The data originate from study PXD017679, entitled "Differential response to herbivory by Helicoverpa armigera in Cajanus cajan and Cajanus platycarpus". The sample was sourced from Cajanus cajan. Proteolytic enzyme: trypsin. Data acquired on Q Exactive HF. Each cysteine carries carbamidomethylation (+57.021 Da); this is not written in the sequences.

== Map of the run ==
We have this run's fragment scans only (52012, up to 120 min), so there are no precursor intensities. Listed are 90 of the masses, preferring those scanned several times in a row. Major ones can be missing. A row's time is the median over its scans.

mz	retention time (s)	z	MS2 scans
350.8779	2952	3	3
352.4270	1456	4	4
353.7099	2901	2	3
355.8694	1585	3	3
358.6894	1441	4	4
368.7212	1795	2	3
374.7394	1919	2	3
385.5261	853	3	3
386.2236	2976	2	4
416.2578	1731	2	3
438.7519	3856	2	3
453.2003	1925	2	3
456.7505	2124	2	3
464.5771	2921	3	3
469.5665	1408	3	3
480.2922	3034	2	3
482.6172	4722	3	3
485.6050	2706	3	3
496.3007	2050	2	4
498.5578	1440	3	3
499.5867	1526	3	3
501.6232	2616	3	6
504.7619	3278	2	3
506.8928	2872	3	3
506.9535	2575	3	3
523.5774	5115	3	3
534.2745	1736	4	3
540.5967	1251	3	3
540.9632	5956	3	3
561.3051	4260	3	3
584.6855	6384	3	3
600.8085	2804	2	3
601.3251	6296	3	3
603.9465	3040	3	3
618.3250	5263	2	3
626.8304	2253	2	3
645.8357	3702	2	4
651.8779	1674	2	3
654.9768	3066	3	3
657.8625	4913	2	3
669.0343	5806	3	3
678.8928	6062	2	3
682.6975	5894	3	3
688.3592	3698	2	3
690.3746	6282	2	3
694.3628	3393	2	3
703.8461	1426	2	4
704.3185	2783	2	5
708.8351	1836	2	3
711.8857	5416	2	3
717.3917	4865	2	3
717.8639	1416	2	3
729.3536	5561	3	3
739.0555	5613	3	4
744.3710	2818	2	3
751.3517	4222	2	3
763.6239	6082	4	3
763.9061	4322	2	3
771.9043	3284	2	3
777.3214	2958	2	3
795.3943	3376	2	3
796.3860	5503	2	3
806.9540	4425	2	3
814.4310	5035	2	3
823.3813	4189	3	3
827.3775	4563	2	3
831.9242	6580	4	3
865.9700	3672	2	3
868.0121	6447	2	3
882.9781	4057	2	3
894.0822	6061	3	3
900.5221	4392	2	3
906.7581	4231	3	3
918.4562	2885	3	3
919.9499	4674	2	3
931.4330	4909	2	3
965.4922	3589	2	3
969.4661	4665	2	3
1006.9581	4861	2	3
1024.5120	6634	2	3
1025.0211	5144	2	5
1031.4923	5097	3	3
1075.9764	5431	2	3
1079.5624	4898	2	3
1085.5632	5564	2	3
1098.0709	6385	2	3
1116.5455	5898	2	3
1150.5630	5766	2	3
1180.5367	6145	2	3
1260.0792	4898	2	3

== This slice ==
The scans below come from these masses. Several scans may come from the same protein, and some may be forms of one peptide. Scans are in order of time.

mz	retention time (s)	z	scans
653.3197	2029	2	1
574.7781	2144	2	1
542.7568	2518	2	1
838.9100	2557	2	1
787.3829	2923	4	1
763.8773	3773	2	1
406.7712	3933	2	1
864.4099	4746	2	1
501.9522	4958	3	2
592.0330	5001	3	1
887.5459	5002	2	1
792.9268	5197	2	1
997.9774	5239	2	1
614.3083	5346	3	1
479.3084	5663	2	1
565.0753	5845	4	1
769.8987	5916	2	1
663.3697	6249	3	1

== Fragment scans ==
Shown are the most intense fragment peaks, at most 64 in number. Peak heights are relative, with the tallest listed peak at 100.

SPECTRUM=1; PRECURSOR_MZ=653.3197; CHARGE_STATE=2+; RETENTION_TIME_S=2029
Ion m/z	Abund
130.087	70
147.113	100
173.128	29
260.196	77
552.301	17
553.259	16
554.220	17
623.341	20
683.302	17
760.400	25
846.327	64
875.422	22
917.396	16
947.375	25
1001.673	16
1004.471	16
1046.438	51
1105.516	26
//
Sequences that fit:
- VTTEDHAYEIK: very high
Protein: [fructose-bisphosphate aldolase]-lysine N-methyltransferase (KK1_041335, A0A151R4K2)
Interpreted peaks: 147.113: y1, 260.196: y2, 552.301: y4, 623.341: y5, 760.400: y6, 875.422: y7, 1004.471: y8, 1105.516: y9, 553.259: y9^2+, 683.302: b6, 917.396: b8, 1046.438: b9, 130.087: y1-17, 173.128: a2

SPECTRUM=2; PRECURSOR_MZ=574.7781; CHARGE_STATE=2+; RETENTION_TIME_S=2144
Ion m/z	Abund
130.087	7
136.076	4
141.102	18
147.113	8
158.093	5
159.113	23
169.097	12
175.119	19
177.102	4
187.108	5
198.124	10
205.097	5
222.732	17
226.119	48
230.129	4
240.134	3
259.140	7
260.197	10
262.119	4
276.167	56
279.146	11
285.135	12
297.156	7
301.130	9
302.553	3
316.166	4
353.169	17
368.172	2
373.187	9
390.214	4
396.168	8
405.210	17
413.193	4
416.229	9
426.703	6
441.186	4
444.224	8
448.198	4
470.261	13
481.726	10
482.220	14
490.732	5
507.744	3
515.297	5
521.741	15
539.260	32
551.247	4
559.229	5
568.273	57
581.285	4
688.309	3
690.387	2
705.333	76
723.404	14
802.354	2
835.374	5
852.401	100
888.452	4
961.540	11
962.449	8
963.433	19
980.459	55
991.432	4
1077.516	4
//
Sequences that fit: no peptide assigned

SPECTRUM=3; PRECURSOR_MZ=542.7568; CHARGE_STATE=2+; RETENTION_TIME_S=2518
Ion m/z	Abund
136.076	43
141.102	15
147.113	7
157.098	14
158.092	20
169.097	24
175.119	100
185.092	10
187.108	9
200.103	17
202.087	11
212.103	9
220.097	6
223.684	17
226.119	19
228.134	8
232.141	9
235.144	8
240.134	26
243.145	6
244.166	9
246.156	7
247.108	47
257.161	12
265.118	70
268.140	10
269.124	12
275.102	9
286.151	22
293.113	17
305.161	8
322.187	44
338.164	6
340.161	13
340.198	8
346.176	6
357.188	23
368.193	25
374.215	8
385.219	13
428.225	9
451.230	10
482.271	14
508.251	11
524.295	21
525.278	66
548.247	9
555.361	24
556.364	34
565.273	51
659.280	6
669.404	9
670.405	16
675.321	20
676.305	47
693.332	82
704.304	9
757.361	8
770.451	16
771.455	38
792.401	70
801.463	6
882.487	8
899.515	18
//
Sequences that fit:
- EYVQNEFR: very high
Protein: [fructose-bisphosphate aldolase]-lysine N-methyltransferase (KK1_041335, A0A151R4K2)
Interpreted peaks: 175.119: y1, 322.187: y2, 451.230: y3, 565.273: y4, 693.332: y5, 792.401: y6, 293.113: b2, 158.092: y1-17, 305.161: y2-17, 548.247: y4-17, 675.321: y5-18, 676.305: y5-17, 338.164: y5-18^2+, 275.102: b2-18, 265.118: a2, 228.134: internal VQ, 136.076: imm Y

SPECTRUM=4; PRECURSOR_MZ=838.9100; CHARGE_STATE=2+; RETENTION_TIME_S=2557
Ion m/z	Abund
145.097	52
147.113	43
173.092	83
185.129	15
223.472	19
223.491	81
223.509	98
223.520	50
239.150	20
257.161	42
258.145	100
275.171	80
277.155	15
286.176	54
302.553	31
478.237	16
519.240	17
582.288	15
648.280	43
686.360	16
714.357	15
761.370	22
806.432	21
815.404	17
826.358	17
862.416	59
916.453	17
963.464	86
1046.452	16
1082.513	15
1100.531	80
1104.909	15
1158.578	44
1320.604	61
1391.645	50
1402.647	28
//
Sequences that fit:
- TALAGYHTTIEEDQK: very high
Protein: [fructose-bisphosphate aldolase]-lysine N-methyltransferase (KK1_041335, A0A151R4K2)
Interpreted peaks: 147.113: y1, 275.171: y2, 519.240: y4, 648.280: y5, 761.370: y6, 862.416: y7, 963.464: y8, 1100.531: y9, 1320.604: y11, 1391.645: y12, 173.092: b2, 286.176: b3, 714.357: b7, 815.404: b8, 916.453: b9, 1158.578: b11, 1402.647: b13, 257.161: y2-18, 258.145: y2-17, 1082.513: y9-18, 145.097: a2, 686.360: a7, 185.129: internal AL

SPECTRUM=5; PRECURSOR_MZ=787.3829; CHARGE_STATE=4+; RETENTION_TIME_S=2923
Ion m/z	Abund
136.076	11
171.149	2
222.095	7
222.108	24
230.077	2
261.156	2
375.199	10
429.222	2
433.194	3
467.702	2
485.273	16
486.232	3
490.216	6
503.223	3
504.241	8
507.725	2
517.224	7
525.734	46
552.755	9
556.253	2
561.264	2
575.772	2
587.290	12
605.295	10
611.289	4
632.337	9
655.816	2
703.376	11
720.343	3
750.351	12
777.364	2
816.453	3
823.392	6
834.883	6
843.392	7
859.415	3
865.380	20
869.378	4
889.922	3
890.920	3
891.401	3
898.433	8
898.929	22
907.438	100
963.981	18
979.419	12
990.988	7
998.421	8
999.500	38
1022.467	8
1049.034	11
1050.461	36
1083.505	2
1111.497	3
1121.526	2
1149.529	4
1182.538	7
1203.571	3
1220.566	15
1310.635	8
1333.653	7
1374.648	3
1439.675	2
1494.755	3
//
Sequences that fit: no reliable match

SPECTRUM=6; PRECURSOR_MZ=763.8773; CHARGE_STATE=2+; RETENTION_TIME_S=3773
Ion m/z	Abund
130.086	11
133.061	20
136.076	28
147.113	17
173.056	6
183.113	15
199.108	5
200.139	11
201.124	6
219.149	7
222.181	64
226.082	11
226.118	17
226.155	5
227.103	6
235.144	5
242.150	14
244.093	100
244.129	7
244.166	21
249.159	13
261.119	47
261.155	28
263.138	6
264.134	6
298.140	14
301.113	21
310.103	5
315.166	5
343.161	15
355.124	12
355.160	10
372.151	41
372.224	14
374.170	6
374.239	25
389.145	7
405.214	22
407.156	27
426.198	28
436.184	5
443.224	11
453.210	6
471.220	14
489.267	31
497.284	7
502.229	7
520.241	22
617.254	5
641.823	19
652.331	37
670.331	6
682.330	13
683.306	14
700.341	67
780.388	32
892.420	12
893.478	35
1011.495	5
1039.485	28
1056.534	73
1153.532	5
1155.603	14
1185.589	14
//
Sequences that fit:
- AGDQVYIQYDLNK: very high
Protein: [fructose-bisphosphate aldolase]-lysine N-methyltransferase (KK1_041335, A0A151R4K2)
Interpreted peaks: 147.113: y1, 261.155: y2, 374.239: y3, 489.267: y4, 652.331: y5, 780.388: y6, 893.478: y7, 1056.534: y8, 1155.603: y9, 244.093: b3, 372.151: b4, 471.220: b5, 130.086: y1-17, 244.129: y2-17, 226.082: b3-18, 355.124: b4-17, 453.210: b5-18, 617.254: b6-17, 443.224: a5, 173.056: internal GD, 235.144: internal VY-28, 242.150: internal IQ, 263.138: internal VY, 301.113: internal GDQ, 343.161: internal DQV, 405.214: internal YIQ, 407.156: internal QYD, 520.241: internal IQYD, 136.076: imm Y
Probably co-isolated: FPENFTGCQDLAK (2+, m/z 763.85): 374.170: b3, 892.420: y8, 1039.485: y9, 1153.532: y10

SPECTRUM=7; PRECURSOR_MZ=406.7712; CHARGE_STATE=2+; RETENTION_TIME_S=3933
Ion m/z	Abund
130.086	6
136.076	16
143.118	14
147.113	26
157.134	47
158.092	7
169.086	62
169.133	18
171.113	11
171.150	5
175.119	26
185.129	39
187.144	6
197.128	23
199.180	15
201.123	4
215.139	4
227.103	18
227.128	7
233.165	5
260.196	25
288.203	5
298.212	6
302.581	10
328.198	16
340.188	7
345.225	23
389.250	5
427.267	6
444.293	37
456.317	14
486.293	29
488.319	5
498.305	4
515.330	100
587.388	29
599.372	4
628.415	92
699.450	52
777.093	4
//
Sequences that fit:
- LAIAVGIR: very high
Protein: [fructose-bisphosphate aldolase]-lysine N-methyltransferase (KK1_041335, A0A151R4K2)
Interpreted peaks: 175.119: y1, 288.203: y2, 345.225: y3, 444.293: y4, 515.330: y5, 628.415: y6, 699.450: y7, 185.129: b2, 298.212: b3, 158.092: y1-17, 328.198: y3-17, 427.267: y4-17, 498.305: y5-17, 157.134: a2, 143.118: internal AV-28, 171.113: internal AV

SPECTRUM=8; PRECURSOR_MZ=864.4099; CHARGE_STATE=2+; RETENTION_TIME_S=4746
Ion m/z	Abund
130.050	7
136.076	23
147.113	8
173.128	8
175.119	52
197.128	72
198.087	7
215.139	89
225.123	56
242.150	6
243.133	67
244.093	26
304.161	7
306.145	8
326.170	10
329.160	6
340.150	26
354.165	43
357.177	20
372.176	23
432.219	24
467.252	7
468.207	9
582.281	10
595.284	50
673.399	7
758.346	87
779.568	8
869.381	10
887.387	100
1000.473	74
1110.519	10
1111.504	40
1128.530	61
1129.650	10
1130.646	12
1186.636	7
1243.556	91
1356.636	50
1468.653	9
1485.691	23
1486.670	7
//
Sequences that fit:
- ELELDQLEYYQER: very high
Protein: [fructose-bisphosphate aldolase]-lysine N-methyltransferase (KK1_041335, A0A151R4K2)
Interpreted peaks: 175.119: y1, 304.161: y2, 432.219: y3, 595.284: y4, 758.346: y5, 887.387: y6, 1000.473: y7, 1128.530: y8, 1243.556: y9, 1356.636: y10, 1485.691: y11, 243.133: b2, 372.176: b3, 869.381: y6-18, 1110.519: y8-18, 1111.504: y8-17, 1468.653: y11-17, 225.123: b2-18, 354.165: b3-18, 467.252: b4-18, 582.281: b5-18, 215.139: a2, 242.150: internal QL, 244.093: internal DQ, 357.177: internal LDQ, 136.076: imm Y

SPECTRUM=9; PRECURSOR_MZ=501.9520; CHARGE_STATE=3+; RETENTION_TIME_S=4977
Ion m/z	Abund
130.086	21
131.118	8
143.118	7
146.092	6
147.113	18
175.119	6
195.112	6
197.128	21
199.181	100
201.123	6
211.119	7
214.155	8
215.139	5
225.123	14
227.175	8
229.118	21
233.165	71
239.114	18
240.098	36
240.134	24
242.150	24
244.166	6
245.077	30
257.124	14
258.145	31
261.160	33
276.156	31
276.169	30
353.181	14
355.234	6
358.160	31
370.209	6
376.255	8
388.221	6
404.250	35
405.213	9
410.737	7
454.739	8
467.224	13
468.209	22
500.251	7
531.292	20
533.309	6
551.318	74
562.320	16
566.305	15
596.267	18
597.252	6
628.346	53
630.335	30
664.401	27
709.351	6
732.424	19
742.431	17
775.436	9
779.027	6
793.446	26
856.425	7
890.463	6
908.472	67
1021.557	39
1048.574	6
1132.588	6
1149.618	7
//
Sequences that fit:
- LLQQIDEIFKEK: very high
Protein: [fructose-bisphosphate aldolase]-lysine N-methyltransferase (KK1_041335, A0A151R4K2)
Interpreted peaks: 147.113: y1, 276.156: y2, 404.250: y3, 551.318: y4, 664.401: y5, 793.446: y6, 908.472: y7, 454.739: y7^2+, 1021.557: y8, 1149.618: y9, 227.175: b2, 355.234: b3, 130.086: y1-17, 258.145: y2-18, 533.309: y4-18, 775.436: y6-18, 388.221: y6-18^2+, 890.463: y7-18, 1132.588: y9-17, 566.305: y9-18^2+, 630.335: y10-18^2+, 199.181: a2, 201.123: internal ID-28, 214.155: internal LQ-28, 229.118: internal ID, 233.165: internal IF-28, 242.150: internal LQ, 245.077: internal DE, 257.124: internal QQ, 261.160: internal IF, 276.169: internal FK, 358.160: internal IDE, 370.209: internal LQQ, 405.213: internal FKE

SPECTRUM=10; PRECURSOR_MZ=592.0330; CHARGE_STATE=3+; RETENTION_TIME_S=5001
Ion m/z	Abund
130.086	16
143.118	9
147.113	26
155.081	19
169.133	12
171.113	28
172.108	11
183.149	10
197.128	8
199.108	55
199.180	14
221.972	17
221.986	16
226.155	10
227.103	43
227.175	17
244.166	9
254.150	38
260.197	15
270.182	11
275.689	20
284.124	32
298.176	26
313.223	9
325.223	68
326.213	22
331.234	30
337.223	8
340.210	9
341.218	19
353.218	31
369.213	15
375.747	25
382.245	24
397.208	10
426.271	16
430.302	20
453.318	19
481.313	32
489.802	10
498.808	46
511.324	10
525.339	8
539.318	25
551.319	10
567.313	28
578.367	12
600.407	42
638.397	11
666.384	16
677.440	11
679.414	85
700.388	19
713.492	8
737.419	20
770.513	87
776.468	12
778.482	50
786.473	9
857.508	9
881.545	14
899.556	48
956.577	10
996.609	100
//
Sequences that fit:
- TPVKPGVVPEGLGLVALK: very high
Protein: [fructose-bisphosphate aldolase]-lysine N-methyltransferase (KK1_041335, A0A151R4K2)
Interpreted peaks: 147.113: y1, 260.197: y2, 331.234: y3, 430.302: y4, 600.407: y6, 713.492: y7, 770.513: y8, 899.556: y9, 996.609: y10, 498.808: y10^2+, 199.108: b2, 298.176: b3, 426.271: b4, 679.414: b7, 340.210: b7^2+, 778.482: b8, 130.086: y1-17, 313.223: y3-18, 881.545: y9-18, 489.802: y10-18^2+, 171.113: a2, 270.182: a3, 155.081: internal PG, 169.133: internal PV-28, 197.128: internal PV, 226.155: internal KP, 227.103: internal PE, 254.150: internal PGV, 284.124: internal PEG, 325.223: internal PVK, 341.218: internal GLGL, 353.218: internal PGVV, 382.245: internal VKPG, 397.208: internal PEGL, 567.313: internal PEGLGL, 578.367: internal PVKPGV

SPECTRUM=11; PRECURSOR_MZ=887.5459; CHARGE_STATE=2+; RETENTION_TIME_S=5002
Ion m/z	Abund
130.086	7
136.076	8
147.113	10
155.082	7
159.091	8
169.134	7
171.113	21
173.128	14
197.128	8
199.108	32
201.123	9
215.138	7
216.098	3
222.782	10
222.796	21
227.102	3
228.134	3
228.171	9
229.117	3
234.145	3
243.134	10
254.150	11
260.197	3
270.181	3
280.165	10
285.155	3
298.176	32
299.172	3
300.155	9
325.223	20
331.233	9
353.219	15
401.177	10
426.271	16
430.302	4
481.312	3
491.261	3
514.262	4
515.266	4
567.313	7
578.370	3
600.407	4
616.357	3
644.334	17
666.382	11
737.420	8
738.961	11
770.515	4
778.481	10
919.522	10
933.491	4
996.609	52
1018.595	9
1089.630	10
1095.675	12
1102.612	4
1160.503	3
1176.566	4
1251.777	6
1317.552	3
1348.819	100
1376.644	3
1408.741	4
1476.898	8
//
Same neutral mass as scan 10, in a different charge state and at about the same time. Recurring here: that scan's b8, y1, y2, y3, y4, y6, y8 and y10.
Sequences that fit:
- TPVKPGVVPEGLGLVALK: very high
Protein: [fructose-bisphosphate aldolase]-lysine N-methyltransferase (KK1_041335, A0A151R4K2)
Interpreted peaks: 147.113: y1, 260.197: y2, 331.233: y3, 430.302: y4, 600.407: y6, 770.515: y8, 996.609: y10, 1095.675: y11, 1251.777: y13, 1348.819: y14, 738.961: y15^2+, 199.108: b2, 298.176: b3, 426.271: b4, 778.481: b8, 616.357: b13^2+, 130.086: y1-17, 280.165: b3-18, 171.113: a2, 270.181: a3, 155.082: internal PG, 169.134: internal PV-28, 197.128: internal PV, 227.102: internal PE, 228.134: internal GLG, 228.171: internal VK, 254.150: internal PGV, 300.155: internal EGL, 325.223: internal PVK, 353.219: internal PGVV, 567.313: internal PEGLGL

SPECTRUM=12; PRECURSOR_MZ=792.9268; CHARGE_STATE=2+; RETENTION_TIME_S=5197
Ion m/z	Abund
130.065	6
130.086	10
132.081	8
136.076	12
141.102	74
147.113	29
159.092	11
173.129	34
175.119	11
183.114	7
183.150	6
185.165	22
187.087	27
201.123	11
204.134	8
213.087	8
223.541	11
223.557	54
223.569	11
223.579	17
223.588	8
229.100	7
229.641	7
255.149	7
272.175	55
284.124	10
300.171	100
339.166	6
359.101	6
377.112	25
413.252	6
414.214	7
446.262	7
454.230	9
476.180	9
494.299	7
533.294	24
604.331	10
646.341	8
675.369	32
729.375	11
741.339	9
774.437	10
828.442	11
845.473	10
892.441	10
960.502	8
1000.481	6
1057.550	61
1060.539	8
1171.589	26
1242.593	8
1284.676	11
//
Sequences that fit:
- LWINPDAVAASEIGK selected as M+1: very high
Protein: [fructose-bisphosphate aldolase]-lysine N-methyltransferase (KK1_041335, A0A151R4K2)
Interpreted peaks: 147.113: y1, 204.134: y2, 446.262: y4, 533.294: y5, 604.331: y6, 675.369: y7, 774.437: y8, 845.473: y9, 960.502: y10, 1057.550: y11, 1171.589: y12, 1284.676: y13, 300.171: b2, 413.252: b3, 130.086: y1-17, 828.442: y9-17, 272.175: a2, 213.087: internal PD, 284.124: internal PDA, 414.214: internal WIN, 454.230: internal PDAVA, 159.092: imm W

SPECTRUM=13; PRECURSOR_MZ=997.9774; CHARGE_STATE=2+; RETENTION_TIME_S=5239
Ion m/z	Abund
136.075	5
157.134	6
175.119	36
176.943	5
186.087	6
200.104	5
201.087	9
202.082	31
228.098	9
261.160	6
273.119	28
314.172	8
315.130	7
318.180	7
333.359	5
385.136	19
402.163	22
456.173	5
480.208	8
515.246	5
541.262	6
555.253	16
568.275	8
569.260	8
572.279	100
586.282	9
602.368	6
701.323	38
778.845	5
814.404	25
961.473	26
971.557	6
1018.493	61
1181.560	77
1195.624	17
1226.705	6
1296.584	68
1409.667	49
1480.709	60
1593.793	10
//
Sequences that fit:
- SNAELALDYGFIEPNADR: very high
Protein: [fructose-bisphosphate aldolase]-lysine N-methyltransferase (KK1_041335, A0A151R4K2)
Interpreted peaks: 175.119: y1, 572.279: y5, 701.323: y6, 961.473: y8, 1018.493: y9, 1296.584: y11, 1409.667: y12, 1480.709: y13, 1593.793: y14, 202.082: b2, 273.119: b3, 402.163: b4, 515.246: b5, 586.282: b6, 555.253: y5-17, 385.136: b4-17, 568.275: b6-18, 569.260: b6-17, 186.087: internal NA, 201.087: internal AE, 261.160: internal FI, 314.172: internal AEL, 315.130: internal NAE, 318.180: internal GFI, 136.075: imm Y

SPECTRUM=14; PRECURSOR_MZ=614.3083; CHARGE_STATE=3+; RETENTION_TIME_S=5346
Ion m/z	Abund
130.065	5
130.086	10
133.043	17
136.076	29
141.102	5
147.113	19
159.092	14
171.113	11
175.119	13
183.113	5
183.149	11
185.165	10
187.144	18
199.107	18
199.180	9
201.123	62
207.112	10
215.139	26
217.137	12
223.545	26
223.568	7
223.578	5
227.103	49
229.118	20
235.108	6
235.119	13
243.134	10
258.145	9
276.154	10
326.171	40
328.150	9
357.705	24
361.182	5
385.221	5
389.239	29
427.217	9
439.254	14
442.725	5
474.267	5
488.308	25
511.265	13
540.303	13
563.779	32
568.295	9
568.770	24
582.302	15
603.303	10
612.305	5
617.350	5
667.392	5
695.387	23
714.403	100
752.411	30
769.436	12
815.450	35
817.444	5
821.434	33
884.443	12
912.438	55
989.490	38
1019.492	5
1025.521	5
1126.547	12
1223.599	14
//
Sequences that fit:
- DLELFPHGDLTEIGER: high
- DIELFPHGDLTEIGER: very low
The sequence fits with Ile and with Leu.
Protein: ABC-type xenobiotic transporter (KK1_007514, A0A151U6H3)
Interpreted peaks (best match): 175.119: y1, 361.182: y3, 474.267: y4, 817.444: y7, 989.490: y9, 1126.547: y10, 563.779: y10^2+, 1223.599: y11, 612.305: y11^2+, 229.118: b2, 201.123: a2

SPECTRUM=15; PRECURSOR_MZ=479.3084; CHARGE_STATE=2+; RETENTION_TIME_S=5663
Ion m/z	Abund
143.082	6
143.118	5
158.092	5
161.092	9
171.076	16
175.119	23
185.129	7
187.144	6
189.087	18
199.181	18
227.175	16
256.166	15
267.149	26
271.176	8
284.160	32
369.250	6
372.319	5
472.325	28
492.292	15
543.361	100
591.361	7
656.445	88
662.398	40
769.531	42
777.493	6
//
Sequences that fit:
- STLLAAILR: very high
Protein: ABC-type xenobiotic transporter (KK1_007514, A0A151U6H3)
Interpreted peaks: 175.119: y1, 472.325: y4, 543.361: y5, 656.445: y6, 769.531: y7, 189.087: b2, 158.092: y1-17, 271.176: y2-17, 171.076: b2-18, 284.160: b3-18, 161.092: a2, 143.082: internal AA, 185.129: internal LA, 199.181: internal LL-28, 227.175: internal LL, 256.166: internal LAA, 369.250: internal LLAA

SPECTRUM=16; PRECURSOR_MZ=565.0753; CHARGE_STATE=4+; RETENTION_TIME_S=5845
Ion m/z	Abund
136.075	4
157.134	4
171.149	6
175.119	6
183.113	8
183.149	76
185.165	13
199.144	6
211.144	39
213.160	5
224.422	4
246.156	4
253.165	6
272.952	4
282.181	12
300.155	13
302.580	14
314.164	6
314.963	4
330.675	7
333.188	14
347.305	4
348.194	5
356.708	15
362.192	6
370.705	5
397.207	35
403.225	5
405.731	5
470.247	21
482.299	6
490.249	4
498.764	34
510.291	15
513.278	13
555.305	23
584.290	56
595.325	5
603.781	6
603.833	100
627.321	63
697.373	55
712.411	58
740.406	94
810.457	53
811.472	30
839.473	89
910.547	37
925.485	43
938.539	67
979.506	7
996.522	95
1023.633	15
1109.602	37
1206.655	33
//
Sequences that fit:
- LRNENLVVIPLADLINHSAR: very high
Protein: [fructose-bisphosphate aldolase]-lysine N-methyltransferase (KK1_041335, A0A151R4K2)
Interpreted peaks: 175.119: y1, 246.156: y2, 333.188: y3, 470.247: y4, 584.290: y5, 697.373: y6, 810.457: y7, 405.731: y7^2+, 925.485: y8, 996.522: y9, 498.764: y9^2+, 1109.602: y10, 555.305: y10^2+, 1206.655: y11, 603.833: y11^2+, 513.278: b4, 627.321: b5, 314.164: b5^2+, 740.406: b6, 370.705: b6^2+, 839.473: b7, 938.539: b8, 490.249: y9-17^2+, 595.325: y11-17^2+, 253.165: b2-17, 362.192: b6-17^2+, 712.411: a6, 811.472: a7, 910.547: a8, 171.149: internal VV-28, 183.149: internal IP-28, 185.165: internal LV-28, 199.144: internal VV, 211.144: internal IP, 213.160: internal LV, 282.181: internal PLA, 300.155: internal LAD, 397.207: internal PLAD, 510.291: internal PLADL

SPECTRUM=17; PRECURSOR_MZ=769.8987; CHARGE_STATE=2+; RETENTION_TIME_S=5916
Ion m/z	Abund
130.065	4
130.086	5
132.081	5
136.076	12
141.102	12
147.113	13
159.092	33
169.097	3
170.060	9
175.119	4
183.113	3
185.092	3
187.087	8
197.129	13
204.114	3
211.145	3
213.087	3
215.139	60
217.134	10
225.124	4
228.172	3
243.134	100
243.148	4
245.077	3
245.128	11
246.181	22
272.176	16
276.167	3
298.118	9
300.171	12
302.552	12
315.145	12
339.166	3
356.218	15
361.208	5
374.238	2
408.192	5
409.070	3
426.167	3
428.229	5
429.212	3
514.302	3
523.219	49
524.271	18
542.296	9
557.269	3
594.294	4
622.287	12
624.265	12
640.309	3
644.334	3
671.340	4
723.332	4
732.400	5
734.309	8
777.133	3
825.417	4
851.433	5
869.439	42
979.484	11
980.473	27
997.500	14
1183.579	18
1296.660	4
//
Sequences that fit:
- IELWQTPFYDVK: very high
Protein: Photolyase/cryptochrome alpha/beta domain-containing protein (KK1_021530, A0A151TLK3)
Interpreted peaks: 147.113: y1, 246.181: y2, 361.208: y3, 524.271: y4, 671.340: y5, 869.439: y7, 997.500: y8, 1183.579: y9, 1296.660: y10, 243.134: b2, 356.218: b3, 542.296: b4, 130.086: y1-17, 228.172: y2-18, 979.484: y8-18, 980.473: y8-17, 225.124: b2-18, 851.433: b7-17, 215.139: a2, 514.302: a4, 217.134: internal PF-28, 245.128: internal PF, 272.176: internal LW-28, 300.171: internal LW, 315.145: internal WQ, 408.192: internal PFY, 426.167: internal FYD, 428.229: internal LWQ, 429.212: internal ELW, 523.219: internal PFYD, 557.269: internal ELWQ, 622.287: internal PFYDV, 136.076: imm Y, 159.092: imm W

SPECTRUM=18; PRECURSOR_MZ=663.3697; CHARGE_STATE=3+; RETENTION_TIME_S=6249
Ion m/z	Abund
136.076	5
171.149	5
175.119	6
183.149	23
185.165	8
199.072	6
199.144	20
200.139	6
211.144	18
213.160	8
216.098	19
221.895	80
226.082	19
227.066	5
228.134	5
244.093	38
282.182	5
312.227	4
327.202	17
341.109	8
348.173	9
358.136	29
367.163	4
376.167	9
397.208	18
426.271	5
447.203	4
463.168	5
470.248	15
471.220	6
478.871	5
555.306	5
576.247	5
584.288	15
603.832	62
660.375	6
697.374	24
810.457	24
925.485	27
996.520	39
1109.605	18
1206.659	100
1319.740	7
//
Compared with scan 16, this peptide measures about 269.18 Da lighter. The peaks in common include scan 16's y6, y7, y8, y9, y10, y10^2+, y11 and y11^2+. Moved by the same mass: scan 16's b4 to 244.093 (b2 here), b5 to 358.136 (b3 here), b6 to 471.220 (b4 here).
Sequences that fit:
- NENLVVIPLADLINHSAR: very high
Protein: [fructose-bisphosphate aldolase]-lysine N-methyltransferase (KK1_041335, A0A151R4K2)
Interpreted peaks: 175.119: y1, 470.248: y4, 584.288: y5, 697.374: y6, 810.457: y7, 925.485: y8, 996.520: y9, 1109.605: y10, 555.306: y10^2+, 1206.659: y11, 603.832: y11^2+, 1319.740: y12, 660.375: y12^2+, 244.093: b2, 358.136: b3, 471.220: b4, 226.082: b2-18, 227.066: b2-17, 341.109: b3-17, 216.098: a2, 171.149: internal VV-28, 183.149: internal IP-28, 185.165: internal LV-28, 199.144: internal VV, 200.139: internal NL-28, 211.144: internal IP, 213.160: internal LV, 228.134: internal NL, 282.182: internal PLA, 312.227: internal LVV, 327.202: internal NLV, 397.208: internal PLAD, 426.271: internal NLVV

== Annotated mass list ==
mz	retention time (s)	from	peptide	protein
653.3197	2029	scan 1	VTTEDHAYEIK	[fructose-bisphosphate aldolase]-lysine N-methyltransferase (A0A151R4K2)
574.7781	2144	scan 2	unknown	-
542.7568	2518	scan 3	EYVQNEFR	[fructose-bisphosphate aldolase]-lysine N-methyltransferase (A0A151R4K2)
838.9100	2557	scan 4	TALAGYHTTIEEDQK	[fructose-bisphosphate aldolase]-lysine N-methyltransferase (A0A151R4K2)
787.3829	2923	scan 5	unknown	-
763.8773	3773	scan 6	AGDQVYIQYDLNK	[fructose-bisphosphate aldolase]-lysine N-methyltransferase (A0A151R4K2)
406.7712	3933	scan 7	LAIAVGIR	[fructose-bisphosphate aldolase]-lysine N-methyltransferase (A0A151R4K2)
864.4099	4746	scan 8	ELELDQLEYYQER	[fructose-bisphosphate aldolase]-lysine N-methyltransferase (A0A151R4K2)
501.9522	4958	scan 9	LLQQIDEIFKEK	[fructose-bisphosphate aldolase]-lysine N-methyltransferase (A0A151R4K2)
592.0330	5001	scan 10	TPVKPGVVPEGLGLVALK	[fructose-bisphosphate aldolase]-lysine N-methyltransferase (A0A151R4K2)
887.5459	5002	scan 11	TPVKPGVVPEGLGLVALK	[fructose-bisphosphate aldolase]-lysine N-methyltransferase (A0A151R4K2)
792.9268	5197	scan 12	LWINPDAVAASEIGK selected as M+1	[fructose-bisphosphate aldolase]-lysine N-methyltransferase (A0A151R4K2)
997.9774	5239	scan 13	SNAELALDYGFIEPNADR	[fructose-bisphosphate aldolase]-lysine N-methyltransferase (A0A151R4K2)
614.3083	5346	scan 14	DLELFPHGDLTEIGER	ABC-type xenobiotic transporter (A0A151U6H3)
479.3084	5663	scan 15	STLLAAILR	ABC-type xenobiotic transporter (A0A151U6H3)
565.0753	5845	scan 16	LRNENLVVIPLADLINHSAR	[fructose-bisphosphate aldolase]-lysine N-methyltransferase (A0A151R4K2)
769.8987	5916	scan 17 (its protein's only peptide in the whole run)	IELWQTPFYDVK	Photolyase/cryptochrome alpha/beta domain-containing protein (A0A151TLK3) (rests on one peptide)
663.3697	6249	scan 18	NENLVVIPLADLINHSAR	[fructose-bisphosphate aldolase]-lysine N-methyltransferase (A0A151R4K2)

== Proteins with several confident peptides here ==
- Scans 1, 3, 4, 6, 7, 8, 9, 10, 11, 12, 13, 16 and 18: 12 peptides of [fructose-bisphosphate aldolase]-lysine N-methyltransferase (KK1_041335, A0A151R4K2). These scans cover residues 73-90, 105-119, 184-191, 229-259, 281-311, 408-422, 432-439 and 445-469 of its 491 residues.
- Scans 14 and 15: 2 peptides of ABC-type xenobiotic transporter (KK1_007514, A0A151U6H3). These scans cover residues 519-527 and 583-598 of its 2655 residues.